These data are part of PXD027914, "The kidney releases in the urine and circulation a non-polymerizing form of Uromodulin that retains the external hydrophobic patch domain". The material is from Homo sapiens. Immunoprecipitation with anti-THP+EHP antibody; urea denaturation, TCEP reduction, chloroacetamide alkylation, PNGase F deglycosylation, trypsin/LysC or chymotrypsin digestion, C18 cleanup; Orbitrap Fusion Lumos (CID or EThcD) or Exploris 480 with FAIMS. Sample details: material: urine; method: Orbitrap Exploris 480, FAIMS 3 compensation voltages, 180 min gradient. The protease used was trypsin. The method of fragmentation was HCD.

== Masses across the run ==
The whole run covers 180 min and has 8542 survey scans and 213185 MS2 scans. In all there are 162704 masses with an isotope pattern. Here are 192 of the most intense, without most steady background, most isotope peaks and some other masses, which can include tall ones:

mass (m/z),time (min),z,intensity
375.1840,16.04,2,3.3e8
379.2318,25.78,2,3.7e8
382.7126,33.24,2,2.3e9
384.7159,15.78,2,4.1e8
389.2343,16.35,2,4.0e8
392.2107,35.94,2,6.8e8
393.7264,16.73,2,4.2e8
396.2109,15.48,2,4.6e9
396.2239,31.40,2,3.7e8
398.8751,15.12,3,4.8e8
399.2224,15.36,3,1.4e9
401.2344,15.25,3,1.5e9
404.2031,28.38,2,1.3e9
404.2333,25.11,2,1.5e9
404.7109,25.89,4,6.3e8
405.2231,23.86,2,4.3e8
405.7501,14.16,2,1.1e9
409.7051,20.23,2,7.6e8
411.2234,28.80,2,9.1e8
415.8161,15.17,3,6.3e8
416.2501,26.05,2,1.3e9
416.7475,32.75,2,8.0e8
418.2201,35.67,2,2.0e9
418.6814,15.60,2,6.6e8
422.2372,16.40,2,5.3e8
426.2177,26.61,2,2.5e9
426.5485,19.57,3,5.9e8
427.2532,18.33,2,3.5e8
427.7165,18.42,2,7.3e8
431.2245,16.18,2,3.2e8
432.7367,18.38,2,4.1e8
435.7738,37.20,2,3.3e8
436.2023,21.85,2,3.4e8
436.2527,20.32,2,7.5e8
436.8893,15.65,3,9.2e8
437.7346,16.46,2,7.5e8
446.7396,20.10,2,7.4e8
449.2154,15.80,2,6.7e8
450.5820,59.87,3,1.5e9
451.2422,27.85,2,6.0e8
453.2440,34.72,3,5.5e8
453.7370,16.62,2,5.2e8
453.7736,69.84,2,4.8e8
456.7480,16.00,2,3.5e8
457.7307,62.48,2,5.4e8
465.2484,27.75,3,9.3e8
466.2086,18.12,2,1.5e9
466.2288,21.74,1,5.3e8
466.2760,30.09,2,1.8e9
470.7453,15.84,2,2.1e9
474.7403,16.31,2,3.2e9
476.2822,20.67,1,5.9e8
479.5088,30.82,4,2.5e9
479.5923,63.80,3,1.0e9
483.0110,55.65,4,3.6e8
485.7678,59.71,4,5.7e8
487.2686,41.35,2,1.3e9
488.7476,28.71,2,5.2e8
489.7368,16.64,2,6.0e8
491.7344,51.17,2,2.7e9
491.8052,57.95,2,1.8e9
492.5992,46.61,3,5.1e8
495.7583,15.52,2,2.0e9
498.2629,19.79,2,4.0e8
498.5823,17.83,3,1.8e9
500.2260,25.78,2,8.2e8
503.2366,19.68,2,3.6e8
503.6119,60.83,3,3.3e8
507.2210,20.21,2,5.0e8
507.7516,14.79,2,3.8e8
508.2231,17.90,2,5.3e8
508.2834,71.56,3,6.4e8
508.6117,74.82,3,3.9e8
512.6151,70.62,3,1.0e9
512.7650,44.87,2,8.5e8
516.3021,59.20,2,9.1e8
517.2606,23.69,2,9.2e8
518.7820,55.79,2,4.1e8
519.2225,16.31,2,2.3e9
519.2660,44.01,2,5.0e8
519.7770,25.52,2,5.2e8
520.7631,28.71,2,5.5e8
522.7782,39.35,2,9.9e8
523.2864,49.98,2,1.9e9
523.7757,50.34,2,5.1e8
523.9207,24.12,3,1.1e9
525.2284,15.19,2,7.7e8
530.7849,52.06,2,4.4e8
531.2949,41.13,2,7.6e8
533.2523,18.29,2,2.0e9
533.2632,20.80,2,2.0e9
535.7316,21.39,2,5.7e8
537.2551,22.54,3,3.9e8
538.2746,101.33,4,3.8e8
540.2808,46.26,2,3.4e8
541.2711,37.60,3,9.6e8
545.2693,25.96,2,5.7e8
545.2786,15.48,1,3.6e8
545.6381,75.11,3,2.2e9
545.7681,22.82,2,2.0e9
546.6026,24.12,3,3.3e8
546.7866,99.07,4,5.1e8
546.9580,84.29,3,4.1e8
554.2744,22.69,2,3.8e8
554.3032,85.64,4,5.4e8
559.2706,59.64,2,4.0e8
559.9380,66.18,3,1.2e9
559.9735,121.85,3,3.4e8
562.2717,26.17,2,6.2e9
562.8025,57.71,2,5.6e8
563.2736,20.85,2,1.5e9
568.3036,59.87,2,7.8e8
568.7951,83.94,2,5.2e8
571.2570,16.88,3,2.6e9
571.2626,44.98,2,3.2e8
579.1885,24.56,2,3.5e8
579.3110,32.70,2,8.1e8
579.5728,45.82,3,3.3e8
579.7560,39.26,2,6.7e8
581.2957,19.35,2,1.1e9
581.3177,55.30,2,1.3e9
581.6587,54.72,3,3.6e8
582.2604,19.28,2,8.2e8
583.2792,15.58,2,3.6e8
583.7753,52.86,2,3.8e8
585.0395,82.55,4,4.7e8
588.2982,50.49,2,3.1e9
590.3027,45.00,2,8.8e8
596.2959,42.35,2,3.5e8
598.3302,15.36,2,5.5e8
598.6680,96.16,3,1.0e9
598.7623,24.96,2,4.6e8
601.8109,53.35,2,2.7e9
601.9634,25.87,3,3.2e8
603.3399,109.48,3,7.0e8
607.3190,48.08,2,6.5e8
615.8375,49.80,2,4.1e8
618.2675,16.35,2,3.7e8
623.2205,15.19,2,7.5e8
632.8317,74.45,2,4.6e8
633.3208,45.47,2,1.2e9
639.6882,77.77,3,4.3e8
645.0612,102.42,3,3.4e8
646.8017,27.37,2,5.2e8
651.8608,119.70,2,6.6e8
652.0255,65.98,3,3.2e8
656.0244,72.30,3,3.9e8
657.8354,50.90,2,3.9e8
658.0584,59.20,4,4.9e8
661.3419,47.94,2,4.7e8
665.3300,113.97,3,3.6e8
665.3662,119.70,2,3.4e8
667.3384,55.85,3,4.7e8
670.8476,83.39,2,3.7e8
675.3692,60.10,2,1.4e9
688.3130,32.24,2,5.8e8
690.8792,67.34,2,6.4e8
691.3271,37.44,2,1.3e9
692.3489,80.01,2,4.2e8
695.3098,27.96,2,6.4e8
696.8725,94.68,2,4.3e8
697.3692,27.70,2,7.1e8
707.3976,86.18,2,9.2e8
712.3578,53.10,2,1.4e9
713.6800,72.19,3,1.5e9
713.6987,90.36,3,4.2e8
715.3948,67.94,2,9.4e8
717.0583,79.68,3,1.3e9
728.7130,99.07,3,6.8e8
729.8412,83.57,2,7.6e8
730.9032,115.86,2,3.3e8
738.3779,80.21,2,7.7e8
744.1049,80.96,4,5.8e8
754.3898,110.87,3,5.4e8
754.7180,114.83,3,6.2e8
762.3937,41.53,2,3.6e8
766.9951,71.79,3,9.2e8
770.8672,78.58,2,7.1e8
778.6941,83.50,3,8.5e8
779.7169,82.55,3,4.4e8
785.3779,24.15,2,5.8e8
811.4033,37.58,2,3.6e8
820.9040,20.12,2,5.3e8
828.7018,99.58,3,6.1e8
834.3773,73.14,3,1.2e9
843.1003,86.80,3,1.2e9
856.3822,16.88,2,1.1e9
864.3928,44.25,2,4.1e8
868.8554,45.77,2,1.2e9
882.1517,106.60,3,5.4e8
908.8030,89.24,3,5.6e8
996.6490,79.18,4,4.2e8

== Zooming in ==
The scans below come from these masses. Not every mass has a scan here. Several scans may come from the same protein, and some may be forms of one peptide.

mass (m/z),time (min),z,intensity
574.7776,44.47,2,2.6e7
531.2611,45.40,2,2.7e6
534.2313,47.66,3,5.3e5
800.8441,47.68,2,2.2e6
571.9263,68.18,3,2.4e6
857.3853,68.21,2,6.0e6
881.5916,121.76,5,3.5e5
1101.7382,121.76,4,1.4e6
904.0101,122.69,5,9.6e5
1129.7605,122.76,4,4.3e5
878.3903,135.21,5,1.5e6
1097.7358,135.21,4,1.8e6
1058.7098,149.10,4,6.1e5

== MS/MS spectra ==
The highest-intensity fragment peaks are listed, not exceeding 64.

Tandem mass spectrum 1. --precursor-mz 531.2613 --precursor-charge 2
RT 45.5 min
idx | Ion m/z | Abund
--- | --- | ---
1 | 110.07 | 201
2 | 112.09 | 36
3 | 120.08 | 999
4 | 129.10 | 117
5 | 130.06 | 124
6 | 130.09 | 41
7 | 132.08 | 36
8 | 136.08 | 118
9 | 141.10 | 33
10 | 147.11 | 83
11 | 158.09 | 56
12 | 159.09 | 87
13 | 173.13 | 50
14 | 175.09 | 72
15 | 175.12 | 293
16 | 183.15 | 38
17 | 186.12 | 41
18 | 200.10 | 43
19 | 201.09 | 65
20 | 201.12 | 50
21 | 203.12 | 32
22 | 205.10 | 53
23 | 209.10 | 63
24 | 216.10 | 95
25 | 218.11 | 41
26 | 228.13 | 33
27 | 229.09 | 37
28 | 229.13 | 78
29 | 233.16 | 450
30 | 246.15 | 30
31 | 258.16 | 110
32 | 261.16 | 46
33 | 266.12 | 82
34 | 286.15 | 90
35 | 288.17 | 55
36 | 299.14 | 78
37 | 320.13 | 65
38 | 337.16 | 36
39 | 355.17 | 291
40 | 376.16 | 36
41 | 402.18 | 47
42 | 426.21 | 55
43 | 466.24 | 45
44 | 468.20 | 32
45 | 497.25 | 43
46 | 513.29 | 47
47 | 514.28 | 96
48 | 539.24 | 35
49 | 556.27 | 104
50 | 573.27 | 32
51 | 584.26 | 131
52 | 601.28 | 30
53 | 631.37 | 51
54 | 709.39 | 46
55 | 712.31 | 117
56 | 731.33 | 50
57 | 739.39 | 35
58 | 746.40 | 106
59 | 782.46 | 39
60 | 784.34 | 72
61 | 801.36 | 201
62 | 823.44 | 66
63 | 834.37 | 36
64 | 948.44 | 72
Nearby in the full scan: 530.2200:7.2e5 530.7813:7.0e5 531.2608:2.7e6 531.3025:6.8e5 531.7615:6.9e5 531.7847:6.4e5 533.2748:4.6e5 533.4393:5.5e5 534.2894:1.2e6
Fragment assignments:
110.07	imm H
120.08	imm F
200.10	y2-H2O
201.09	y2-NH3
205.10	int. FG
209.10	int. AH
218.11	y2
229.09	int. GGN
233.16	a2
261.16	b2
266.12	int. HQ
337.16	y3-H2O
355.17	y3
376.16	int. FGGN
426.21	y4
573.27	y5
784.34	y8-NH3
801.36	y8
948.44	y9
Possible sequences:
#1 LFGGNFAHQA	very strong, 99%
Protein: Tripeptidyl-peptidase 1 (TPP1, O14773)

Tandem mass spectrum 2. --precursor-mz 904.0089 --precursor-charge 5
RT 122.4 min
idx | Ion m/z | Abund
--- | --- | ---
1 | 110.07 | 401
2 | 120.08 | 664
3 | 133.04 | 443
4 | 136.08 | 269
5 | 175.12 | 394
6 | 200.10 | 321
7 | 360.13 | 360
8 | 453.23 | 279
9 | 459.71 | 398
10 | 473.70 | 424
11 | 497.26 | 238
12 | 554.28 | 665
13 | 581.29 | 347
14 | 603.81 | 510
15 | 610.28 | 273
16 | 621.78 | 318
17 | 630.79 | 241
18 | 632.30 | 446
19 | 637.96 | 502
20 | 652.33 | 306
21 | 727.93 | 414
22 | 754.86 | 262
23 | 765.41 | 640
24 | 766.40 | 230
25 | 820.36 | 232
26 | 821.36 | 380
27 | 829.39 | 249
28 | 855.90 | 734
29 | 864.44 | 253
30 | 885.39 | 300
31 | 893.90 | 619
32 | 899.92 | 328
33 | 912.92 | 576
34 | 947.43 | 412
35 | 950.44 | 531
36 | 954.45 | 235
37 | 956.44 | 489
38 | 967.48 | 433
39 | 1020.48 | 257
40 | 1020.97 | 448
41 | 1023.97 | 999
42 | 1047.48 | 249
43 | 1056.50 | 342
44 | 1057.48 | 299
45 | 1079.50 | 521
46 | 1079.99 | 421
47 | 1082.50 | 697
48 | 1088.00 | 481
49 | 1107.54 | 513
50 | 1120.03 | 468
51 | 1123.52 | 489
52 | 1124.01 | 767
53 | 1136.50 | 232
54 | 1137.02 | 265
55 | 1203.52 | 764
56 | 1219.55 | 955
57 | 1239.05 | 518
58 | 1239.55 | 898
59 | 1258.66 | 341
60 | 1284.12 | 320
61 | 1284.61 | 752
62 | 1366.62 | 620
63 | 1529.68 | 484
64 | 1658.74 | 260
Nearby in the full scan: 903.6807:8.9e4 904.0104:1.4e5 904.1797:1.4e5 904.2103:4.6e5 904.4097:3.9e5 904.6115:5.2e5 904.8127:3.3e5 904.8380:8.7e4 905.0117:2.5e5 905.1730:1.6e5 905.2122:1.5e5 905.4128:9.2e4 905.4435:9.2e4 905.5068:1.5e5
Fragment assignments:
110.07	imm H
120.08	imm F
133.04	imm C(cam)
136.08	imm Y
175.12	y1
200.10	int. QA
360.13	int. QAC[Carbamidomethyl]
453.23	y3
554.28	b9++
581.29	y4
603.81	b10++
610.28	y10++
637.96	b18+++
652.33	y5
754.86	b14++
765.41	y6
820.36	y13-H2O++
829.39	y13++
855.90	b16++
864.44	b7
885.39	y14-NH3++
893.90	y14++
912.92	b17++
947.43	b18-H2O++
950.44	y15++
956.44	b18++
967.48	y8
1020.48	b19++
1023.97	y16++
1047.48	b20-NH3++
1079.50	y17-NH3++
1082.50	y9
1088.00	y17++
1107.54	b9
1123.52	y18++
1203.52	y19++
1219.55	y10
1239.05	y20++
1239.55	y20++ isotope
1366.62	y11
1529.68	y12
Possible sequences:
#1 KRYN[Deamidated]LTSQDVGSGTSN[Deamidated]NSQAC[Carbamidomethyl]AQFLEQYFHDSDLAQFMR	moderate, 70%
#2 KRYNLTSQ[Deamidated]DVGSGTSN[Deamidated]NSQAC[Carbamidomethyl]AQFLEQYFHDSDLAQFMR	very weak, 10%
#3 KRYN[Deamidated]LTSQDVGSGTSNN[Deamidated]SQAC[Carbamidomethyl]AQFLEQYFHDSDLAQFMR	very weak, 10%
These differ only in where the modification sits.
Protein: Tripeptidyl-peptidase 1 (TPP1, O14773)

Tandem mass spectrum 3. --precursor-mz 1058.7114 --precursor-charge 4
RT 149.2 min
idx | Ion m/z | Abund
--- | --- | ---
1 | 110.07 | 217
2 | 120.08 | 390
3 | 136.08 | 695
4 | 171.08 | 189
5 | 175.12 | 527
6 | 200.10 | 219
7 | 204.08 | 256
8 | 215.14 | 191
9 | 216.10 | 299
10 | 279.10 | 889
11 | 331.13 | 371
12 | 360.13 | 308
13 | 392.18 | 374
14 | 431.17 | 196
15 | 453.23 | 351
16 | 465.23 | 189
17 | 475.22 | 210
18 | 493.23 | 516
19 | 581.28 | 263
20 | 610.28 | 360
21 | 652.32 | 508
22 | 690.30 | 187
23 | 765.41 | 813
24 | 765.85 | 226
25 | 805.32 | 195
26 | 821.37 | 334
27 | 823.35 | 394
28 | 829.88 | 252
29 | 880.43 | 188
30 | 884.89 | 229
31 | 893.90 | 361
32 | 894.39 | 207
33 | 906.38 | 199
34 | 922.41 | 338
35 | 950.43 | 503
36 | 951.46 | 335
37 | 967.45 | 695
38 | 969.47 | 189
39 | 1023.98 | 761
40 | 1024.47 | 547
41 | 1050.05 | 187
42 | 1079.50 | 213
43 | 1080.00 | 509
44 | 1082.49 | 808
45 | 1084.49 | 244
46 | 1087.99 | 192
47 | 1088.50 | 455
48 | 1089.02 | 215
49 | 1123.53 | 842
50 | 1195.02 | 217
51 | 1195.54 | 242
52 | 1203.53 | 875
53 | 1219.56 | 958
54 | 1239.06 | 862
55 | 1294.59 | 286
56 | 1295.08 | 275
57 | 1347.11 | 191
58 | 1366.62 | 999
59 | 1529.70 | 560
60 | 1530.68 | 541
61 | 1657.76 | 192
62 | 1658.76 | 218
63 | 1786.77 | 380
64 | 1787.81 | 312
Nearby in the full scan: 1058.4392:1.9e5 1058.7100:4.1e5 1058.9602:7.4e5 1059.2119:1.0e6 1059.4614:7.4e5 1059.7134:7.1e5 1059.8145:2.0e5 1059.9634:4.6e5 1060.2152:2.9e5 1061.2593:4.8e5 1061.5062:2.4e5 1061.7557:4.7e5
Fragment assignments:
110.07	imm H
120.08	imm F
136.08	imm Y
175.12	y1
200.10	int. QA
215.14	int. LT
216.10	int. SQ
279.10	b2
331.13	int. SQD
360.13	int. QAC[Carbamidomethyl]
392.18	b3
431.17	int. QAC[Carbamidomethyl]A
453.23	y3
475.22	b4-H2O
493.23	b4
581.28	y4
610.28	y10++
652.32	y5
690.30	b6-H2O
765.41	y6
823.35	b7
880.43	y7
884.89	y14-H2O++
893.90	y14++
922.41	b8
950.43	y15++
967.45	y8
1023.98	y16++
1079.50	y17-NH3++
1080.00	y17-NH3++ isotope
1082.49	y9
1087.99	y17++
1088.50	y17++ isotope
1123.53	y18++
1195.02	y19-NH3++
1203.53	y19++
1219.56	y10
1239.06	y20++
1294.59	y21-NH3++
1366.62	y11
1529.70	y12
1657.76	y13
1658.76	y13 isotope
1786.77	y14
Possible sequences:
#1 YN[Deamidated]LTSQDVGSGTSN[Deamidated]NSQAC[Carbamidomethyl]AQFLEQYFHDSDLAQFMR	weak, 40%
#2 YN[Deamidated]LTSQDVGSGTSNN[Deamidated]SQAC[Carbamidomethyl]AQFLEQYFHDSDLAQFMR	weak, 40%
#3 YN[Deamidated]LTSQDVGSGTSNNSQ[Deamidated]AC[Carbamidomethyl]AQFLEQYFHDSDLAQFMR	very weak, 15%
These differ only in where the modification sits.
Protein: Tripeptidyl-peptidase 1 (TPP1, O14773)

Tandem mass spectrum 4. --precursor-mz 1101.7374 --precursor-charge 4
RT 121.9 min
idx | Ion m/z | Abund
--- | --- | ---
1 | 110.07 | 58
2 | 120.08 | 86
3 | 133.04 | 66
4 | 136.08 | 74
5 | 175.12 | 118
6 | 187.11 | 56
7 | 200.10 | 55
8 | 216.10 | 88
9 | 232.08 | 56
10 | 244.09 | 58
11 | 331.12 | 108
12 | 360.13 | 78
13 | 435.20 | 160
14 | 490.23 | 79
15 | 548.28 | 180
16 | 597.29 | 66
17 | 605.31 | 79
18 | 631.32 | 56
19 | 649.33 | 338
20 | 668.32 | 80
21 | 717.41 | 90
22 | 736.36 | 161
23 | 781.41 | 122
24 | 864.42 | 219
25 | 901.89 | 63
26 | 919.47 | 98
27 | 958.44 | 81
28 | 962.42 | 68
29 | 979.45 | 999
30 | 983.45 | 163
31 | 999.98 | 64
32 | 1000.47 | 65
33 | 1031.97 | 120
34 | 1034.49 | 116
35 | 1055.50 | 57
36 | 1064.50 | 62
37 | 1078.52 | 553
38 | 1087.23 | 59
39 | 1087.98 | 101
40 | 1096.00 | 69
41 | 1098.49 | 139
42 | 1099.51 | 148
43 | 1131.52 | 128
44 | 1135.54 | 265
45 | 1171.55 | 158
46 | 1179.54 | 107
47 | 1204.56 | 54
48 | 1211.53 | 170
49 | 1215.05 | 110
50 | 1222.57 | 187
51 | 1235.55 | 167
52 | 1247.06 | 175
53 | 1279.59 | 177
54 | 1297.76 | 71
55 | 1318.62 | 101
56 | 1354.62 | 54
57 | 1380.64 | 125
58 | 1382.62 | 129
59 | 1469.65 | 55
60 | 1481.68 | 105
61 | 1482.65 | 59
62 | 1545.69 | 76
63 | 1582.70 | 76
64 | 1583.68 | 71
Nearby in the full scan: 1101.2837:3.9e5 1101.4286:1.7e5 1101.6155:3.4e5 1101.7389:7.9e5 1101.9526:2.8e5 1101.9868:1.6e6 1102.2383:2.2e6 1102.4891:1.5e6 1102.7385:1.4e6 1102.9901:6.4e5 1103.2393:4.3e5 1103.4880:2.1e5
Fragment assignments:
110.07	imm H
120.08	imm F
133.04	imm C(cam)
136.08	imm Y
175.12	y1
200.10	int. QA
216.10	int. SQ
232.08	int. AC[Carbamidomethyl]
244.09	int. QD
331.12	int. SQD
360.13	int. QAC[Carbamidomethyl]
435.20	b3
490.23	b8++
548.28	b4
597.29	y4
631.32	b5-H2O
649.33	b5
668.32	y5
717.41	y6-CH4SO
736.36	b6
781.41	y6
864.42	b7
901.89	y14++
919.47	y8-CH4SO
958.44	y15++
962.42	b8-NH3
979.45	b8
983.45	y8
1031.97	y16++
1034.49	y9-CH4SO
1078.52	b9
1096.00	y17++
1098.49	y9
1131.52	y18++
1135.54	b10
1171.55	y10-CH4SO
1179.54	y19-CH4SO++
1204.56	b11-H2O
1211.53	y19++
1215.05	y20-CH4SO++
1222.57	b11
1235.55	y10
1247.06	y20++
1279.59	b12
1318.62	y11-CH4SO
1380.64	b13
1382.62	y11
1481.68	y12-CH4SO
1545.69	y12
1582.70	b15
Possible sequences:
#1 RYN[Deamidated]LTSQDVGSGTSN[Deamidated]NSQAC[Carbamidomethyl]AQFLEQYFHDSDLAQFM[Oxidation]R	weak, 60%
#2 RYN[Deamidated]LTSQDVGSGTSNNSQAC[Carbamidomethyl]AQFLEQYFHDSDLAQFM[Oxidation]R picked at isotope +1	very weak, 15%
#3 RYN[Deamidated]LTSQDVGSGTSNN[Deamidated]SQAC[Carbamidomethyl]AQFLEQYFHDSDLAQFM[Oxidation]R	very weak, 15%
Protein: Tripeptidyl-peptidase 1 (TPP1, O14773)

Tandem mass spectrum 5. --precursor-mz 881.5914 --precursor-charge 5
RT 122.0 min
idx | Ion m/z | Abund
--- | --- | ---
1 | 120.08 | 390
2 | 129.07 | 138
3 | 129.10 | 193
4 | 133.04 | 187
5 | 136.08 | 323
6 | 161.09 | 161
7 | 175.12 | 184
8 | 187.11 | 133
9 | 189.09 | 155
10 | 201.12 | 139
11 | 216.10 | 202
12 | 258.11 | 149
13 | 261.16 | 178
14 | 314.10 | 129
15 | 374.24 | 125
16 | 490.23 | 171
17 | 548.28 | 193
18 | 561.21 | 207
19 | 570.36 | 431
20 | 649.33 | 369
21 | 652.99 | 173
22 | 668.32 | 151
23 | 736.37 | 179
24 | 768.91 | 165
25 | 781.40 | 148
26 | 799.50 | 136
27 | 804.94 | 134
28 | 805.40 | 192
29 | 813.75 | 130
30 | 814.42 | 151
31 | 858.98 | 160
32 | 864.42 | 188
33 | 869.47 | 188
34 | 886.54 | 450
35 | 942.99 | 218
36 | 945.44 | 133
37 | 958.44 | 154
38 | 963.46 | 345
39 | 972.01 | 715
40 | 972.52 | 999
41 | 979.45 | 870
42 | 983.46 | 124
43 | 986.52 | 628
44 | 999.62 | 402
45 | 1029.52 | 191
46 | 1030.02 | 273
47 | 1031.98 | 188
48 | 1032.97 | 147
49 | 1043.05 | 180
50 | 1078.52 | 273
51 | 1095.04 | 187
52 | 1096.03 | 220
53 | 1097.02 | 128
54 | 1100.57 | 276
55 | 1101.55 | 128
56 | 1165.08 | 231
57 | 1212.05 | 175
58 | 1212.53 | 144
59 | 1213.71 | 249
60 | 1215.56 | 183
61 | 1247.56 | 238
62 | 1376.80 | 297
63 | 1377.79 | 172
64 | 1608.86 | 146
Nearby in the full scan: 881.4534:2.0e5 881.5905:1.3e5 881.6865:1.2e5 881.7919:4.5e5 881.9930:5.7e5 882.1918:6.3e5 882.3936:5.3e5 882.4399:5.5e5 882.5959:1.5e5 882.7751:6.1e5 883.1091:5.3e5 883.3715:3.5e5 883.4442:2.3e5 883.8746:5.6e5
Fragment assignments:
120.08	imm F
133.04	imm C(cam)
136.08	imm Y
175.12	y1
490.23	b8++
548.28	b4
649.33	b5
668.32	y5
736.37	b6
781.40	y6
864.42	b7
958.44	y15++
979.45	b8
983.46	y8
1031.98	y16++
1078.52	b9
Possible sequences:
#1 RYN[Deamidated]LTSQDVGSGTSN[Deamidated]NSQAC[Carbamidomethyl]AQFLEQYFHDSDLAQFM[Oxidation]R	very weak, 25%
#2 RYN[Deamidated]LTSQDVGSGTSNN[Deamidated]SQAC[Carbamidomethyl]AQFLEQYFHDSDLAQFM[Oxidation]R	very weak, 20%
#3 RYN[Deamidated]LTSQDVGSGTSNNSQAC[Carbamidomethyl]AQFLEQYFHDSDLAQFM[Oxidation]R picked at isotope +1	very weak, 20%
#4 RYN[Deamidated]LTSQDVGSGTSNNSQAC[Carbamidomethyl]AQ[Deamidated]FLEQYFHDSDLAQFM[Oxidation]R	very weak, 15%
#5 something else	very weak, 20%
Protein: Tripeptidyl-peptidase 1 (TPP1, O14773), if the peptide is right

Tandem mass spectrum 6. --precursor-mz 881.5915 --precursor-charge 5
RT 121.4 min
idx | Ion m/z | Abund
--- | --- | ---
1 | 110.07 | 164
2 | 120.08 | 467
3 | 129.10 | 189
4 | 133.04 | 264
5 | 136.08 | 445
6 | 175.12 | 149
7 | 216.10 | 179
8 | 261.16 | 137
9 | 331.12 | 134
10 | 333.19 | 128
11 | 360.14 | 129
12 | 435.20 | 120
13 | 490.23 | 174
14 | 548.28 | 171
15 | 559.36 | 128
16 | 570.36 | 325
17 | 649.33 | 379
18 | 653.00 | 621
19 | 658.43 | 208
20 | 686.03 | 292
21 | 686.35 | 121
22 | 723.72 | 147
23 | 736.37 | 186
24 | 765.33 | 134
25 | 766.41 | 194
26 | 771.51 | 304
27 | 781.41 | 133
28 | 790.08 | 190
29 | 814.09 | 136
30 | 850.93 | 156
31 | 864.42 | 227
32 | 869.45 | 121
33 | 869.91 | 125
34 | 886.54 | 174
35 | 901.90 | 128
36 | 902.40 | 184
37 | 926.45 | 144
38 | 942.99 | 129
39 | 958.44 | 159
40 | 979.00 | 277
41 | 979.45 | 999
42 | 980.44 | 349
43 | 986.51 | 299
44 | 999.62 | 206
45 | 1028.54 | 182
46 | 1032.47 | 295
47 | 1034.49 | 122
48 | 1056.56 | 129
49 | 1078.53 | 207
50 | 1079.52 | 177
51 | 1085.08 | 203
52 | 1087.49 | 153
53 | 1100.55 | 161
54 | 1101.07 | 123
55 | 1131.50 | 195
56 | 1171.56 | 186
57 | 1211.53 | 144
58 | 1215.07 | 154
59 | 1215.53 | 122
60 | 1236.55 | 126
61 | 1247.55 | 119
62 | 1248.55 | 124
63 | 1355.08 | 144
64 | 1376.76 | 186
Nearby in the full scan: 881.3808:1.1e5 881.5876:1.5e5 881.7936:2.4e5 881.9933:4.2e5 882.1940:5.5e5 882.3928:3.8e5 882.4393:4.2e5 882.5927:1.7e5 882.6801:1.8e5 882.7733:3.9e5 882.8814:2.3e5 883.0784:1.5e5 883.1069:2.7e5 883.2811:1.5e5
Fragment assignments:
110.07	imm H
120.08	imm F
133.04	imm C(cam)
136.08	imm Y
175.12	y1
331.12	int. SQD
435.20	b3
490.23	b8++
548.28	b4
649.33	b5
736.37	b6
781.41	y6
864.42	b7
901.90	y14++
902.40	y14++ isotope
958.44	y15++
979.45	b8
1034.49	y9-CH4SO
1078.53	b9
1087.49	y17-H2O++
1171.56	y10-CH4SO
1247.55	y20++
1355.08	y22++
Possible sequences:
#1 RYN[Deamidated]LTSQDVGSGTSNNSQAC[Carbamidomethyl]AQ[Deamidated]FLEQYFHDSDLAQFM[Oxidation]R	very weak, 35%
#2 RYN[Deamidated]LTSQDVGSGTSNNSQAC[Carbamidomethyl]AQFLEQYFHDSDLAQFM[Oxidation]R picked at isotope +1	very weak, 15%
#3 RYN[Deamidated]LTSQDVGSGTSN[Deamidated]NSQAC[Carbamidomethyl]AQFLEQYFHDSDLAQFM[Oxidation]R	very weak, 10%
#4 RYN[Deamidated]LTSQDVGSGTSNN[Deamidated]SQAC[Carbamidomethyl]AQFLEQYFHDSDLAQFM[Oxidation]R	very weak, 10%
#5 something else	very weak, 30%
Protein: Tripeptidyl-peptidase 1 (TPP1, O14773), if the peptide is right

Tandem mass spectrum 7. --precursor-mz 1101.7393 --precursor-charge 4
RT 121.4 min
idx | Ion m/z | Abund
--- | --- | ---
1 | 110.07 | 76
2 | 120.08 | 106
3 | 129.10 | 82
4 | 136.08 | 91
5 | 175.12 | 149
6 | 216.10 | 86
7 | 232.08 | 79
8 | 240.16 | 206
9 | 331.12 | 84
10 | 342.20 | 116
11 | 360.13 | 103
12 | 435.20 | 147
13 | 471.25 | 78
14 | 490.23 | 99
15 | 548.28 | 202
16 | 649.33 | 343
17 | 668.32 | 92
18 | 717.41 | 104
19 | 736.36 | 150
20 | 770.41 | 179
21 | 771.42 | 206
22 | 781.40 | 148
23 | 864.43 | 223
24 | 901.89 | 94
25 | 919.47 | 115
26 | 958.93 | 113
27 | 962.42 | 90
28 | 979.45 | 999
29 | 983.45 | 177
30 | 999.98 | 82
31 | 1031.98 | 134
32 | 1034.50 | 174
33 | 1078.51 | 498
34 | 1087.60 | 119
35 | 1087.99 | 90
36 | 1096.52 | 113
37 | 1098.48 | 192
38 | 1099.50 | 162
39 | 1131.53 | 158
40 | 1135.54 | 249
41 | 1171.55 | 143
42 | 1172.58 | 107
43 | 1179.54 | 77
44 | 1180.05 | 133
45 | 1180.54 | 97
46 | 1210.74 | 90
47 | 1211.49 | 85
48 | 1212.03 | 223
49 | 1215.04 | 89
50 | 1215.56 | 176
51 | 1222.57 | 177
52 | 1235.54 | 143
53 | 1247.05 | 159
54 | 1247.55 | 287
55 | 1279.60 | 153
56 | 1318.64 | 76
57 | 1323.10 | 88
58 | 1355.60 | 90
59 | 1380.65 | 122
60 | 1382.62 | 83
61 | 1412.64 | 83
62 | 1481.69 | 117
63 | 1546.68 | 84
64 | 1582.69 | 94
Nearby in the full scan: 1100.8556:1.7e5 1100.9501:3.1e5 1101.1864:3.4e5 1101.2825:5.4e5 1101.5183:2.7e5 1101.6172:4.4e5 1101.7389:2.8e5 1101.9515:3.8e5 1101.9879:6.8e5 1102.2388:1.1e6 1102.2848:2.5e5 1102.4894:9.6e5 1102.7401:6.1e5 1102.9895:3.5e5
Fragment assignments:
110.07	imm H
120.08	imm F
136.08	imm Y
175.12	y1
216.10	int. SQ
232.08	int. AC[Carbamidomethyl]
331.12	int. SQD
360.13	int. QAC[Carbamidomethyl]
435.20	b3
490.23	b8++
548.28	b4
649.33	b5
668.32	y5
717.41	y6-CH4SO
736.36	b6
781.40	y6
864.43	b7
901.89	y14++
962.42	b8-NH3
979.45	b8
983.45	y8
1031.98	y16++
1078.51	b9
1098.48	y9
1131.53	y18++
1135.54	b10
1171.55	y10-CH4SO
1222.57	b11
1235.54	y10
1247.05	y20++
1247.55	y20++ isotope
1279.60	b12
1380.65	b13
1382.62	y11
1481.69	y12-CH4SO
1582.69	y27-NH3++
Possible sequences:
#1 RYN[Deamidated]LTSQDVGSGTSNNSQAC[Carbamidomethyl]AQFLEQYFHDSDLAQFM[Oxidation]R picked at isotope +1	moderate, 80%
#2 something else	very weak, 20%
Protein: Tripeptidyl-peptidase 1 (TPP1, O14773), if the peptide is right

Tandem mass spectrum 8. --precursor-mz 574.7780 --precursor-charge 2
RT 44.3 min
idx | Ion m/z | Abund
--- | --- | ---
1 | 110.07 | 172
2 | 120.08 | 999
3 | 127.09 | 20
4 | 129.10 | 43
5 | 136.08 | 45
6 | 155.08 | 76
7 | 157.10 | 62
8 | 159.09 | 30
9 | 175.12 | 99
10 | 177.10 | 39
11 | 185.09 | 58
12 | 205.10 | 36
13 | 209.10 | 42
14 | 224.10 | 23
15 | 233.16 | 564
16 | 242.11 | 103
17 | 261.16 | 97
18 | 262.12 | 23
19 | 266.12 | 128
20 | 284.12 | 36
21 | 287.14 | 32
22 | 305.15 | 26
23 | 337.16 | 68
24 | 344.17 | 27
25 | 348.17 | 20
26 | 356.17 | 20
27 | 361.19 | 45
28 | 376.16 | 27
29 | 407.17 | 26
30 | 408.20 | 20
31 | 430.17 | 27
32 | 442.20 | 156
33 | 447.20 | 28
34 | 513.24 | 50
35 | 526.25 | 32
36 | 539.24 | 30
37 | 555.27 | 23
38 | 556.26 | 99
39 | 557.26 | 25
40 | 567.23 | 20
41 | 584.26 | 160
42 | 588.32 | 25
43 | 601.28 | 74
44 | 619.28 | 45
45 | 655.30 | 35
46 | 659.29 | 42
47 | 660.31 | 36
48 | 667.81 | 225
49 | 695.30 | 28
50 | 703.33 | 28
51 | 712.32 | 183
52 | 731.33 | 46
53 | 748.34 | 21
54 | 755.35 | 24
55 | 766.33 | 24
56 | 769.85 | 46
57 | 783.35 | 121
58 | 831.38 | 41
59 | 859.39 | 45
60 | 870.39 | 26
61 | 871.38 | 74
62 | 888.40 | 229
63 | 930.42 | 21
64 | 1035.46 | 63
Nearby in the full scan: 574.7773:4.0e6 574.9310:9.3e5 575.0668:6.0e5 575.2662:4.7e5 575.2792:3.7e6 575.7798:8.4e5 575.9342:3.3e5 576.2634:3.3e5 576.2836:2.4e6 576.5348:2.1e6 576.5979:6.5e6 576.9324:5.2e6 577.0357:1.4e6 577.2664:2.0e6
Compared with scan 1, the neutral mass is about 87.03 Da heavier. The peaks in common include that scan's b2. Shifted by that mass: that scan's y2 to 305.15 (y3 here), y3 to 442.20 (y4 here), y4 to 513.24 (y5 here), y5 to 660.31 (y6 here), y8 to 888.40 (y9 here).
Fragment assignments:
110.07	imm H
120.08	imm F
177.10	int. FG-CO
205.10	int. FG
209.10	int. AH
233.16	a2
261.16	b2
262.12	int. NF
266.12	int. HQ
287.14	y3-H2O
305.15	y3
337.16	int. AHQ
356.17	int. FAH
376.16	int. FGGN
442.20	y4
513.24	y5
619.28	b6-NH3
660.31	y6
831.38	y8
870.39	y9-H2O
871.38	y9-NH3
888.40	y9
1035.46	y10
Possible sequences:
#1 LFGGNFAHQAS	very strong, 99%
Protein: Tripeptidyl-peptidase 1 (TPP1, O14773)

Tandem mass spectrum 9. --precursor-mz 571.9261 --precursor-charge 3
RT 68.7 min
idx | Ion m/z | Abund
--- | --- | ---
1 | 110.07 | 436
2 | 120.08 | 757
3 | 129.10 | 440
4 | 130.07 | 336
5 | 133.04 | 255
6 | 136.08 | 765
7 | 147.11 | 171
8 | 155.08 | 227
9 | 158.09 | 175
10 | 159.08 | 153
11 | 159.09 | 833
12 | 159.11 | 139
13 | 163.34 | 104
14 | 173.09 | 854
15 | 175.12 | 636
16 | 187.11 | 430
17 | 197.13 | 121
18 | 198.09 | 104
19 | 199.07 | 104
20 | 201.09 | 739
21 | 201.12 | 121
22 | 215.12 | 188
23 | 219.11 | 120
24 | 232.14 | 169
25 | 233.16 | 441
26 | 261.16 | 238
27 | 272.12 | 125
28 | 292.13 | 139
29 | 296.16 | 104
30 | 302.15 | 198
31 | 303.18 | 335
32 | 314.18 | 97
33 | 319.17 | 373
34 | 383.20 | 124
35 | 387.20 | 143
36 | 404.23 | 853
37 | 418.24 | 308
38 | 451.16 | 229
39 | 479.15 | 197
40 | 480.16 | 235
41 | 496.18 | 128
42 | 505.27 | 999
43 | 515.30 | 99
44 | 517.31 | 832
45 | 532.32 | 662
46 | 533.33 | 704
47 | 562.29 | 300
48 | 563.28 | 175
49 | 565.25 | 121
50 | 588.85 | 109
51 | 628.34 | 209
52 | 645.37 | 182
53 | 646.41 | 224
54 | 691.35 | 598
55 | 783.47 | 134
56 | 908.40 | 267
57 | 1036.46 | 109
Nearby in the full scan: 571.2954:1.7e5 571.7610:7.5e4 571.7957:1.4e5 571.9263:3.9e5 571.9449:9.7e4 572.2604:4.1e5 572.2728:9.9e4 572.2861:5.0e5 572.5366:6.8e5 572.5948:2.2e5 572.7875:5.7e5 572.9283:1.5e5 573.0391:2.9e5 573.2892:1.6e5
Fragment assignments:
120.08	imm F
133.04	imm C(cam)
158.09	y1-NH3
159.09	imm W
175.12	y1
215.12	y2-NH3
232.14	y2
233.16	a2
261.16	b2
302.15	y3-NH3
314.18	b3-H2O
319.17	y3
418.24	y4
505.27	y5
691.35	y6
908.40	y8
1036.46	y10
Possible sequences:
#1 LFASGDSGAGC[Carbamidomethyl]WSVSGR	very strong, 99%
Protein: Tripeptidyl-peptidase 1 (TPP1, O14773)

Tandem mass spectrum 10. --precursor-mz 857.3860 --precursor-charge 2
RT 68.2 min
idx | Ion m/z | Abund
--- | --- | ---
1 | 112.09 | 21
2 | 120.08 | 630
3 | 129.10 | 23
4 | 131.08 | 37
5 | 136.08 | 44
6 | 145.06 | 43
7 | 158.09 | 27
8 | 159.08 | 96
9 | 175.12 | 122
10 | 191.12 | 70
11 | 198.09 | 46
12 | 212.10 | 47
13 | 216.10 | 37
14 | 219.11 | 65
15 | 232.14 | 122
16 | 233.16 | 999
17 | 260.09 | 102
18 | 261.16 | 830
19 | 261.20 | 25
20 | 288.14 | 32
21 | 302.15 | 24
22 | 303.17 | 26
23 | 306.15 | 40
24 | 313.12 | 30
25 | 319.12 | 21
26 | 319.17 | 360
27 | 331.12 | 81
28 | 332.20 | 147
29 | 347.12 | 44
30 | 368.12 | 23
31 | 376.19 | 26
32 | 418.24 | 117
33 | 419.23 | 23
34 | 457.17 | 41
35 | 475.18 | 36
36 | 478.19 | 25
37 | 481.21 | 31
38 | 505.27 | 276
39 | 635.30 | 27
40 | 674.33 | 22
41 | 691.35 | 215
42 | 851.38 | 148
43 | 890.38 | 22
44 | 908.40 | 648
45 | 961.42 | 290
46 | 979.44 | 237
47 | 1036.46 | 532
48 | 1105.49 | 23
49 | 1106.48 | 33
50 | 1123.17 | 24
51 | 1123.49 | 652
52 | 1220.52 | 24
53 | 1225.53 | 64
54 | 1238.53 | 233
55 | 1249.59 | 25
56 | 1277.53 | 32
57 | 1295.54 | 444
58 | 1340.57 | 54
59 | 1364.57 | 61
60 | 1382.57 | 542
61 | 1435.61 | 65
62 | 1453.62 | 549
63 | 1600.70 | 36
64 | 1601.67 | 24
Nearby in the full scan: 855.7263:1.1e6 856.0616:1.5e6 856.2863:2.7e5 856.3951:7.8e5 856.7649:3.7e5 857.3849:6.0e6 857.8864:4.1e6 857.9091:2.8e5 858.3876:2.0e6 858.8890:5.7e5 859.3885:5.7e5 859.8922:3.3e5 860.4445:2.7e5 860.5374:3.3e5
The same neutral mass as scan 9, at another charge. Recurring here: scan 9's y1, y2, y3, y4, y5, y6, y8 and y10.
Fragment assignments:
112.09	imm R-NH3
120.08	imm F
131.08	int. AS-CO
145.06	int. SG
158.09	y1-NH3
159.08	int. AS
175.12	y1
191.12	int. FA-CO
198.09	int. ASG-H2O
216.10	int. ASG
219.11	int. FA
232.14	y2
233.16	a2
260.09	int. SGD
261.16	b2
288.14	int. FAS-H2O
302.15	y3-NH3
306.15	int. FAS
319.12	int. C[Carbamidomethyl]W-CO
319.17	y3
331.12	int. ASGD
332.20	b3
347.12	int. C[Carbamidomethyl]W
418.24	y4
505.27	y5
674.33	y6-NH3
691.35	y6
851.38	y7
908.40	y8
979.44	y9
1036.46	y10
1105.49	y11-H2O
1106.48	y11-NH3
1123.49	y11
1220.52	y12-H2O
1238.53	y12
1277.53	y13-H2O
1295.54	y13
1364.57	y14-H2O
1382.57	y14
1435.61	y15-H2O
1453.62	y15
Possible sequences:
#1 LFASGDSGAGC[Carbamidomethyl]WSVSGR	very strong, 99%
Protein: Tripeptidyl-peptidase 1 (TPP1, O14773)

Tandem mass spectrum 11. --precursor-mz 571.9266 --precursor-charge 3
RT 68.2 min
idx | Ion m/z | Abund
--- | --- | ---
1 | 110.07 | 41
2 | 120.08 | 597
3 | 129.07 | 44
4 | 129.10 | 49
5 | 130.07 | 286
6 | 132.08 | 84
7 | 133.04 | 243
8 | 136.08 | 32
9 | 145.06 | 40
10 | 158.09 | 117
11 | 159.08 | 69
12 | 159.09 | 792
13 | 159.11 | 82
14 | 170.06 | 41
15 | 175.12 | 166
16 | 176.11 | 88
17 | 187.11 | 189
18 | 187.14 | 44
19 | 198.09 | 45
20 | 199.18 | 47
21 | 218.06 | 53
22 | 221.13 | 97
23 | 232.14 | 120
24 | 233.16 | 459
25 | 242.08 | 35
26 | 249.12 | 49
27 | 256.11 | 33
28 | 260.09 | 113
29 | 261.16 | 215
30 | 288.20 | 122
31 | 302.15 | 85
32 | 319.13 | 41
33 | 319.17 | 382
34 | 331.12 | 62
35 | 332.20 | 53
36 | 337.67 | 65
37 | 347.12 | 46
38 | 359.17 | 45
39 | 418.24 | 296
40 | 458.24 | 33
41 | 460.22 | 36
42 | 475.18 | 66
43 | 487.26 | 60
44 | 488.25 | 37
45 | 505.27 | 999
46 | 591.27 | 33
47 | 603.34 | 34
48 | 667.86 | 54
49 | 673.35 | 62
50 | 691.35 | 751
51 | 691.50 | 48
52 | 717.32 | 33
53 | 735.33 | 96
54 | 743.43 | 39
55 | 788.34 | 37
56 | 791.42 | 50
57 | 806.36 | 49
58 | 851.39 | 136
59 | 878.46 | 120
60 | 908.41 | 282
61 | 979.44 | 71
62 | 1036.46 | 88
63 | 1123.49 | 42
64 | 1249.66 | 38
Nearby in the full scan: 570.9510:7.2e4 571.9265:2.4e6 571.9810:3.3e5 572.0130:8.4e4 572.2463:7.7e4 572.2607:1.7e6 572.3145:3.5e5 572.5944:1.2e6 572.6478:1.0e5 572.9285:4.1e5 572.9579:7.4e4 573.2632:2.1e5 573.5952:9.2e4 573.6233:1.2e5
The same neutral mass as scan 10, in a different charge state and at about the same time. Shared peaks include scan 10's y4, y5, y6, y7, y8, y9, y10 and y11.
Fragment assignments:
120.08	imm F
129.07	int. GA
133.04	imm C(cam)
145.06	int. SG
158.09	y1-NH3
159.08	int. AS
159.09	imm W
159.11	int. SV-CO
175.12	y1
187.11	int. SV
218.06	int. GC[Carbamidomethyl]
232.14	y2
233.16	a2
242.08	int. SGD-H2O
260.09	int. SGD
261.16	b2
302.15	y3-NH3
319.17	y3
331.12	int. ASGD
332.20	b3
337.67	y6-NH3++
347.12	int. C[Carbamidomethyl]W
418.24	y4
458.24	b5-H2O
460.22	int. WSVS
475.18	int. AGC[Carbamidomethyl]W
487.26	y5-H2O
488.25	y5-NH3
505.27	y5
591.27	b6
673.35	y6-H2O
691.35	y6
717.32	b8-H2O
735.33	b8
806.36	b9
851.39	y7
908.41	y8
979.44	y9
1036.46	y10
1123.49	y11
Possible sequences:
#1 LFASGDSGAGC[Carbamidomethyl]WSVSGR	very strong, 99%
Protein: Tripeptidyl-peptidase 1 (TPP1, O14773)

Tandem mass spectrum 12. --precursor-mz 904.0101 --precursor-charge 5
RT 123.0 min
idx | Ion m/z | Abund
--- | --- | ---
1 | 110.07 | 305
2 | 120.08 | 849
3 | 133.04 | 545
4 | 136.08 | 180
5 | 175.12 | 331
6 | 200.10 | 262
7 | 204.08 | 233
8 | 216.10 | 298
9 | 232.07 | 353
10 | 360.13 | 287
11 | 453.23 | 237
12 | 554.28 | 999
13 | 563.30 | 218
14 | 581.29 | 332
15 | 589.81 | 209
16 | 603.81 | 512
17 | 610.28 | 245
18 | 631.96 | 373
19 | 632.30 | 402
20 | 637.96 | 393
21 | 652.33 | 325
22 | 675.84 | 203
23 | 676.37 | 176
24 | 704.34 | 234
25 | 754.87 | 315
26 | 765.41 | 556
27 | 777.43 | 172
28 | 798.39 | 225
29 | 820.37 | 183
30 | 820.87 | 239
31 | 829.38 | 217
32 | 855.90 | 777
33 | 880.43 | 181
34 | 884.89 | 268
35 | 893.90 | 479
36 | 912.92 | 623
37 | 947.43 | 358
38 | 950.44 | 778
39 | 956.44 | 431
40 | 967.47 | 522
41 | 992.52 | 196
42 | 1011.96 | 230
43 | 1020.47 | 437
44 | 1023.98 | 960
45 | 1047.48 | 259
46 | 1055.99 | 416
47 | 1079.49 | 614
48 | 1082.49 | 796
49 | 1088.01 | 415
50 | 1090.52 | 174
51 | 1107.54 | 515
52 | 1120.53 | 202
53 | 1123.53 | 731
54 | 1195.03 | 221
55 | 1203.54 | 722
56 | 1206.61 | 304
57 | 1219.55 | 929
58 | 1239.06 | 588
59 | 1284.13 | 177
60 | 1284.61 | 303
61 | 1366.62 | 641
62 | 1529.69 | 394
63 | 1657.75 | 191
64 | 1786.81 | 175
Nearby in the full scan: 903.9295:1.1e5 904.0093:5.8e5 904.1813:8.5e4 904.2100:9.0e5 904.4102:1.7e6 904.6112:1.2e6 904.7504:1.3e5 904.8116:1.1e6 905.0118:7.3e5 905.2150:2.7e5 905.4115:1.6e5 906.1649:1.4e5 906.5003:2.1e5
Fragment assignments:
110.07	imm H
120.08	imm F
133.04	imm C(cam)
136.08	imm Y
175.12	y1
200.10	int. QA
204.08	int. AC[Carbamidomethyl]-CO
216.10	int. SQ
232.07	int. AC[Carbamidomethyl]
360.13	int. QAC[Carbamidomethyl]
453.23	y3
554.28	b9++
563.30	b4
581.29	y4
603.81	b10++
610.28	y10++
637.96	b18+++
652.33	y5
675.84	b12++
676.37	b5
704.34	b13++
754.87	b14++
765.41	y6
777.43	b6
798.39	b15++
820.37	y13-H2O++
820.87	y13-NH3++
829.38	y13++
855.90	b16++
880.43	y7
884.89	y14-H2O++
893.90	y14++
912.92	b17++
947.43	b18-H2O++
950.44	y15++
956.44	b18++
967.47	y8
992.52	b8
1011.96	b19-NH3++
1020.47	b19++
1023.98	y16++
1047.48	b20-NH3++
1055.99	b20++
1079.49	y17-NH3++
1082.49	y9
1088.01	y17++
1090.52	b9-NH3
1107.54	b9
1123.53	y18++
1195.03	y19-NH3++
1203.54	y19++
1206.61	b10
1219.55	y10
1239.06	y20++
1366.62	y11
1529.69	y12
1657.75	y13
1786.81	y14
Possible sequences:
#1 KRYN[Deamidated]LTSQDVGSGTSN[Deamidated]NSQAC[Carbamidomethyl]AQFLEQYFHDSDLAQFMR	strong, 90%
#2 KRYN[Deamidated]LTSQDVGSGTSNN[Deamidated]SQAC[Carbamidomethyl]AQFLEQYFHDSDLAQFMR	very weak, 5%
These differ only in where the modification sits.
Protein: Tripeptidyl-peptidase 1 (TPP1, O14773)

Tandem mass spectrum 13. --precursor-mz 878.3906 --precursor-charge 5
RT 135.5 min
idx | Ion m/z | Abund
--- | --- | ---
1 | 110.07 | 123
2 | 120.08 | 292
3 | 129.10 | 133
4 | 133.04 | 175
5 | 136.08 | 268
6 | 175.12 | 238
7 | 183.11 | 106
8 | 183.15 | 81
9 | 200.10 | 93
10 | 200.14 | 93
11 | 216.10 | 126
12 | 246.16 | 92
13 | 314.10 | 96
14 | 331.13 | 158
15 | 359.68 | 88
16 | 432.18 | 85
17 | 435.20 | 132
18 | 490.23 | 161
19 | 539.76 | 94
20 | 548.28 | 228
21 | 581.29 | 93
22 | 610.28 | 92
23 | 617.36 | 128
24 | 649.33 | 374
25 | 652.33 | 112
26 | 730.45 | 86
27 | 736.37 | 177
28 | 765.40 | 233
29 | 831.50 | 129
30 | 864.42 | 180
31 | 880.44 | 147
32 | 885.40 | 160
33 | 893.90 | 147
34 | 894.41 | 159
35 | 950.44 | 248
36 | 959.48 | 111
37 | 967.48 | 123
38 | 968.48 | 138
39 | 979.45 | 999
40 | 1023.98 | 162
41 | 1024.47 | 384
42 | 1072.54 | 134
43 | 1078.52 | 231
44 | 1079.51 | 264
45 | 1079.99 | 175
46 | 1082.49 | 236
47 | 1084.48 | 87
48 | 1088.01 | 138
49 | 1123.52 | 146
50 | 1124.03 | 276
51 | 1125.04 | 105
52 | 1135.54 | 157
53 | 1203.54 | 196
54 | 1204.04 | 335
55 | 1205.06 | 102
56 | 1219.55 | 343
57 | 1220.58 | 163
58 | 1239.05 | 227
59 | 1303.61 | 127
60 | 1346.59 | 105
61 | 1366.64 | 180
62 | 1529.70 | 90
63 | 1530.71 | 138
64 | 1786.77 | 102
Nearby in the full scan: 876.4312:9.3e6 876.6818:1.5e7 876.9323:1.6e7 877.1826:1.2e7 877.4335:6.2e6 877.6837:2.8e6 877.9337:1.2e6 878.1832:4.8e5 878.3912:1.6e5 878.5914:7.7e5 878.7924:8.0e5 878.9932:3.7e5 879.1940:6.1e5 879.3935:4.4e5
Fragment assignments:
110.07	imm H
120.08	imm F
133.04	imm C(cam)
136.08	imm Y
175.12	y1
200.10	int. QA
216.10	int. SQ
331.13	int. SQD
359.68	b6-H2O++
435.20	b3
490.23	b8++
539.76	b9++
548.28	b4
581.29	y4
610.28	y10++
649.33	b5
652.33	y5
736.37	b6
765.40	y6
864.42	b7
880.44	y7
893.90	y14++
950.44	y15++
967.48	y8
968.48	y8 isotope
979.45	b8
1023.98	y16++
1078.52	b9
1079.51	y17-NH3++
1082.49	y9
1088.01	y17++
1123.52	y18++
1124.03	y18++ isotope
1135.54	b10
1203.54	y19++
1204.04	y19++ isotope
1219.55	y10
1239.05	y20++
1346.59	y22++
1366.64	y11
1529.70	y12
1786.77	y14
Possible sequences:
#1 RYN[Deamidated]LTSQDVGSGTSNN[Deamidated]SQAC[Carbamidomethyl]AQFLEQYFHDSDLAQFMR	weak, 50%
#2 RYN[Deamidated]LTSQDVGSGTSN[Deamidated]NSQAC[Carbamidomethyl]AQFLEQYFHDSDLAQFMR	weak, 45%
These differ only in where the modification sits.
Protein: Tripeptidyl-peptidase 1 (TPP1, O14773)

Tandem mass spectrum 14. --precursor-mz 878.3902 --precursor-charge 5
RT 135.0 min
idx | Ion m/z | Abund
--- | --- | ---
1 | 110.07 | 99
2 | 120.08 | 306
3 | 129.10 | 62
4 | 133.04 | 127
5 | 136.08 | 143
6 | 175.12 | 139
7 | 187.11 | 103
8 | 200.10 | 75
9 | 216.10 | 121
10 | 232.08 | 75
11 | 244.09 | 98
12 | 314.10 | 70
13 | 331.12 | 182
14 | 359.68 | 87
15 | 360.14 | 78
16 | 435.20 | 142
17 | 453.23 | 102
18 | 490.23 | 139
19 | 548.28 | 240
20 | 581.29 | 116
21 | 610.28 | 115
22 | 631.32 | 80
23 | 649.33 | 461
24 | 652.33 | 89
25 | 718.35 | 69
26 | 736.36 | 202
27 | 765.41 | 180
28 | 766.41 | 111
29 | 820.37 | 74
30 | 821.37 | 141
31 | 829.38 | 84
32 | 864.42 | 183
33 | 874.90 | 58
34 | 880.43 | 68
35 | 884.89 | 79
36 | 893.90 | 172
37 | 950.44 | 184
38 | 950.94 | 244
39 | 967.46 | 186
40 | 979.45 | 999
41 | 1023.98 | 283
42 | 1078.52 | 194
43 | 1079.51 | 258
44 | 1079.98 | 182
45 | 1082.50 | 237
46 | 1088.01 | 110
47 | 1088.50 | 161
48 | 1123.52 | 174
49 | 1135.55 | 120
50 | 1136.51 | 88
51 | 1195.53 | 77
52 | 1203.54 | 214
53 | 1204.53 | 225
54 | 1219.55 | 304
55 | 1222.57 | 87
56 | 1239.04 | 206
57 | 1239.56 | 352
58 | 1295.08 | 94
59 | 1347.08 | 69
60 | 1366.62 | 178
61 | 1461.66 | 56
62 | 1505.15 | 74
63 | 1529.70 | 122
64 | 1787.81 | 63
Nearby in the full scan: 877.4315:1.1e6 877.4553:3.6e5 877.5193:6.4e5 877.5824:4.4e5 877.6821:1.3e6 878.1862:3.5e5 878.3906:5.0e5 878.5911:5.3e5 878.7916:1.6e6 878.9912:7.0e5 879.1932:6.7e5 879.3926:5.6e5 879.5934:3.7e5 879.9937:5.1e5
Fragment assignments:
110.07	imm H
120.08	imm F
133.04	imm C(cam)
136.08	imm Y
175.12	y1
200.10	int. QA
216.10	int. SQ
232.08	int. AC[Carbamidomethyl]
244.09	int. QD
331.12	int. SQD
359.68	b6-H2O++
360.14	int. QAC[Carbamidomethyl]
435.20	b3
453.23	y3
490.23	b8++
548.28	b4
581.29	y4
610.28	y10++
631.32	b5-H2O
649.33	b5
652.33	y5
718.35	b6-H2O
736.36	b6
765.41	y6
820.37	y13-H2O++
829.38	y13++
864.42	b7
880.43	y7
884.89	y14-H2O++
893.90	y14++
950.44	y15++
950.94	y15++ isotope
967.46	y8
979.45	b8
1023.98	y16++
1078.52	b9
1079.51	y17-NH3++
1082.50	y9
1088.01	y17++
1088.50	y17++ isotope
1123.52	y18++
1135.55	b10
1203.54	y19++
1219.55	y10
1222.57	b11
1239.04	y20++
1366.62	y11
1529.70	y12
Possible sequences:
#1 RYN[Deamidated]LTSQDVGSGTSN[Deamidated]NSQAC[Carbamidomethyl]AQFLEQYFHDSDLAQFMR	weak, 40%
#2 RYN[Deamidated]LTSQDVGSGTSNN[Deamidated]SQAC[Carbamidomethyl]AQFLEQYFHDSDLAQFMR	weak, 40%
#3 RYN[Deamidated]LTSQDVGSGTSNNSQ[Deamidated]AC[Carbamidomethyl]AQFLEQYFHDSDLAQFMR	very weak, 20%
These differ only in where the modification sits.
Protein: Tripeptidyl-peptidase 1 (TPP1, O14773)

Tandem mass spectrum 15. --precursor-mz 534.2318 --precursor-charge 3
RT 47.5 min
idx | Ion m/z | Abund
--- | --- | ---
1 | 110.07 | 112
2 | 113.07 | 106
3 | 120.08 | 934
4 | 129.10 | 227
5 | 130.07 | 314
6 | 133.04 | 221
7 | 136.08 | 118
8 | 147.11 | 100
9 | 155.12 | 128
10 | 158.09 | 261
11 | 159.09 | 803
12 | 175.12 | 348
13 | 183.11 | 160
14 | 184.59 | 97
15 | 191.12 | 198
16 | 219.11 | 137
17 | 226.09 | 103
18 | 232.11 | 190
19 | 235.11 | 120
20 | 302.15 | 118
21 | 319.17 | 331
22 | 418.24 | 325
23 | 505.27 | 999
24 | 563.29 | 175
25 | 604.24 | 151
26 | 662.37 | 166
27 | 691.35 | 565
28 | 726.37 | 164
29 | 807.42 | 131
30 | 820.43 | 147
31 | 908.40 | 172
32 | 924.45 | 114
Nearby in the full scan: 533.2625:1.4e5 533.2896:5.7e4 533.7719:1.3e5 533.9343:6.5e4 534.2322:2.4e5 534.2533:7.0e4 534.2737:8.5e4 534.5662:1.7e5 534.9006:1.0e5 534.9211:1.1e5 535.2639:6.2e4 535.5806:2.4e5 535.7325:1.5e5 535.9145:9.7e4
Compared with scan 9, this peptide measures about 113.08 Da lighter. Shared peaks include that scan's y1, y3, y4, y5, y6 and y8.
Fragment assignments:
120.08	imm F
133.04	imm C(cam)
158.09	y1-NH3
159.09	imm W
175.12	y1
191.12	a2
219.11	b2
319.17	y3
418.24	y4
505.27	y5
604.24	b7-H2O
691.35	y6
908.40	y8
Possible sequences:
#1 FASGDSGAGC[Carbamidomethyl]WSVSGR	strong, 90%
Protein: Tripeptidyl-peptidase 1 (TPP1, O14773)

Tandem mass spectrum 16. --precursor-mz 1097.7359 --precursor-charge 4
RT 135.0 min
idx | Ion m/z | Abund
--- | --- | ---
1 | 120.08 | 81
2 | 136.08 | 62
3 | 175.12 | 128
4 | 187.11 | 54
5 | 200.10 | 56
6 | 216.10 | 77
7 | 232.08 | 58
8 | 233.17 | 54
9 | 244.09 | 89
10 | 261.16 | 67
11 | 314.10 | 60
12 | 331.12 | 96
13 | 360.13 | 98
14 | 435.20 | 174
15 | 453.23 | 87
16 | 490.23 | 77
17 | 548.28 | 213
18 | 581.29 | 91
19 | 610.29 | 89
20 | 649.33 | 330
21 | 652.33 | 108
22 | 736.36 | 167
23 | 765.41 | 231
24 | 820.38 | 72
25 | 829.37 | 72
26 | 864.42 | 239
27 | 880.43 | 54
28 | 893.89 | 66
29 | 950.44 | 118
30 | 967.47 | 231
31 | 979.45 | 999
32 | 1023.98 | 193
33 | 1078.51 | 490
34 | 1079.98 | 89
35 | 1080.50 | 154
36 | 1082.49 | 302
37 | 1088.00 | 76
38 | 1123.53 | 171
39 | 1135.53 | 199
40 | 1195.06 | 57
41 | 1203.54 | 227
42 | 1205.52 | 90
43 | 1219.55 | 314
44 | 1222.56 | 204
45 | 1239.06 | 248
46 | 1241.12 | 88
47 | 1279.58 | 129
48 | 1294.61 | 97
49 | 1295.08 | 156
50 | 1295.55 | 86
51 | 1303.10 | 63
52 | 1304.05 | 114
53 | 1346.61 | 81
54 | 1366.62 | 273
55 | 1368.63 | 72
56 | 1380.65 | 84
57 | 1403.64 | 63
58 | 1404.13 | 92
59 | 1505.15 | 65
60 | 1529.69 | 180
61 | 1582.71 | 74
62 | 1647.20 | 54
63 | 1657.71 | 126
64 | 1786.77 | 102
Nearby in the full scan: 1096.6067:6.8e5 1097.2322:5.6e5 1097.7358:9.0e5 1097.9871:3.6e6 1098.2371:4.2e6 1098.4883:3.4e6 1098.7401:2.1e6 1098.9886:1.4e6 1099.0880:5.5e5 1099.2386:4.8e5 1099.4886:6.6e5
Against scan 12, the neutral mass is about 128.10 Da lighter. The peaks in common include that scan's y14, y14++, y15++, y16++, y17++, y18++, y19++ and y20++. Moved by the same mass: that scan's b4 to 435.20 (b3 here), b5 to 548.28 (b4 here), b6 to 649.33 (b5 here), b8 to 864.42 (b7 here), b9 to 979.45 (b8 here).
Fragment assignments:
120.08	imm F
136.08	imm Y
175.12	y1
200.10	int. QA
216.10	int. SQ
232.08	int. AC[Carbamidomethyl]
233.17	int. FL-CO
244.09	int. QD
261.16	int. FL
331.12	int. SQD
360.13	int. QAC[Carbamidomethyl]
435.20	b3
453.23	y3
490.23	b8++
548.28	b4
581.29	y4
610.29	y10++
649.33	b5
652.33	y5
736.36	b6
765.41	y6
820.38	y13-H2O++
829.37	y13++
864.42	b7
880.43	y7
893.89	y14++
950.44	y15++
967.47	y8
979.45	b8
1023.98	y16++
1078.51	b9
1082.49	y9
1088.00	y17++
1123.53	y18++
1135.53	b10
1203.54	y19++
1219.55	y10
1222.56	b11
1239.06	y20++
1279.58	b12
1303.10	y21++
1346.61	y22++
1366.62	y11
1380.65	b13
1403.64	y23++
1529.69	y12
1582.71	b15
1647.20	y29-NH3++
1657.71	y13
1786.77	y14
Possible sequences:
#1 RYN[Deamidated]LTSQDVGSGTSN[Deamidated]NSQAC[Carbamidomethyl]AQFLEQYFHDSDLAQFMR	weak, 55%
#2 RYN[Deamidated]LTSQDVGSGTSNN[Deamidated]SQAC[Carbamidomethyl]AQFLEQYFHDSDLAQFMR	weak, 40%
These differ only in where the modification sits.
Protein: Tripeptidyl-peptidase 1 (TPP1, O14773)

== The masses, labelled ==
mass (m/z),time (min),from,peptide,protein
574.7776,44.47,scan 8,LFGGNFAHQAS,TPP1
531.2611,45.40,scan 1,LFGGNFAHQA,TPP1
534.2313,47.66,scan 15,FASGDSGAGC[Carbamidomethyl]WSVSGR,TPP1
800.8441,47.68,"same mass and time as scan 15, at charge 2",FASGDSGAGC[Carbamidomethyl]WSVSGR,TPP1
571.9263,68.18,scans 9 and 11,LFASGDSGAGC[Carbamidomethyl]WSVSGR,TPP1
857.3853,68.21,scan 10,LFASGDSGAGC[Carbamidomethyl]WSVSGR,TPP1
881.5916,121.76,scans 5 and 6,RYN[Deamidated]LTSQDVGSGTSNNSQAC[Carbamidomethyl]AQ[Deamidated]FLEQYFHDSDLAQFM[Oxidation]R (only a guess),"TPP1, if the peptide is right"
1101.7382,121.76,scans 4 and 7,RYN[Deamidated]LTSQDVGSGTSNNSQAC[Carbamidomethyl]AQFLEQYFHDSDLAQFM[Oxidation]R picked at isotope +1 (uncertain),"TPP1, if the peptide is right"
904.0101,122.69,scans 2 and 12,KRYN[Deamidated]LTSQDVGSGTSN[Deamidated]NSQAC[Carbamidomethyl]AQFLEQYFHDSDLAQFMR (site uncertain),TPP1
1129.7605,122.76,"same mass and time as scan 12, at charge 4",KRYN[Deamidated]LTSQDVGSGTSN[Deamidated]NSQAC[Carbamidomethyl]AQFLEQYFHDSDLAQFMR (site uncertain),TPP1
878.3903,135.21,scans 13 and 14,RYN[Deamidated]LTSQDVGSGTSNN[Deamidated]SQAC[Carbamidomethyl]AQFLEQYFHDSDLAQFMR (site uncertain),TPP1
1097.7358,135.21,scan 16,RYN[Deamidated]LTSQDVGSGTSN[Deamidated]NSQAC[Carbamidomethyl]AQFLEQYFHDSDLAQFMR (site uncertain),TPP1
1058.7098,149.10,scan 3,YN[Deamidated]LTSQDVGSGTSN[Deamidated]NSQAC[Carbamidomethyl]AQFLEQYFHDSDLAQFMR (site uncertain),TPP1

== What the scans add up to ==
- Scans 1, 2, 3, 4, 8, 9, 10, 11, 12, 13, 14, 15 and 16: 7 peptides of Tripeptidyl-peptidase 1 (TPP1, O14773). These scans cover residues 207-256 and 355-371 of its 563 residues. Scans 5, 6 and 7 may belong here too.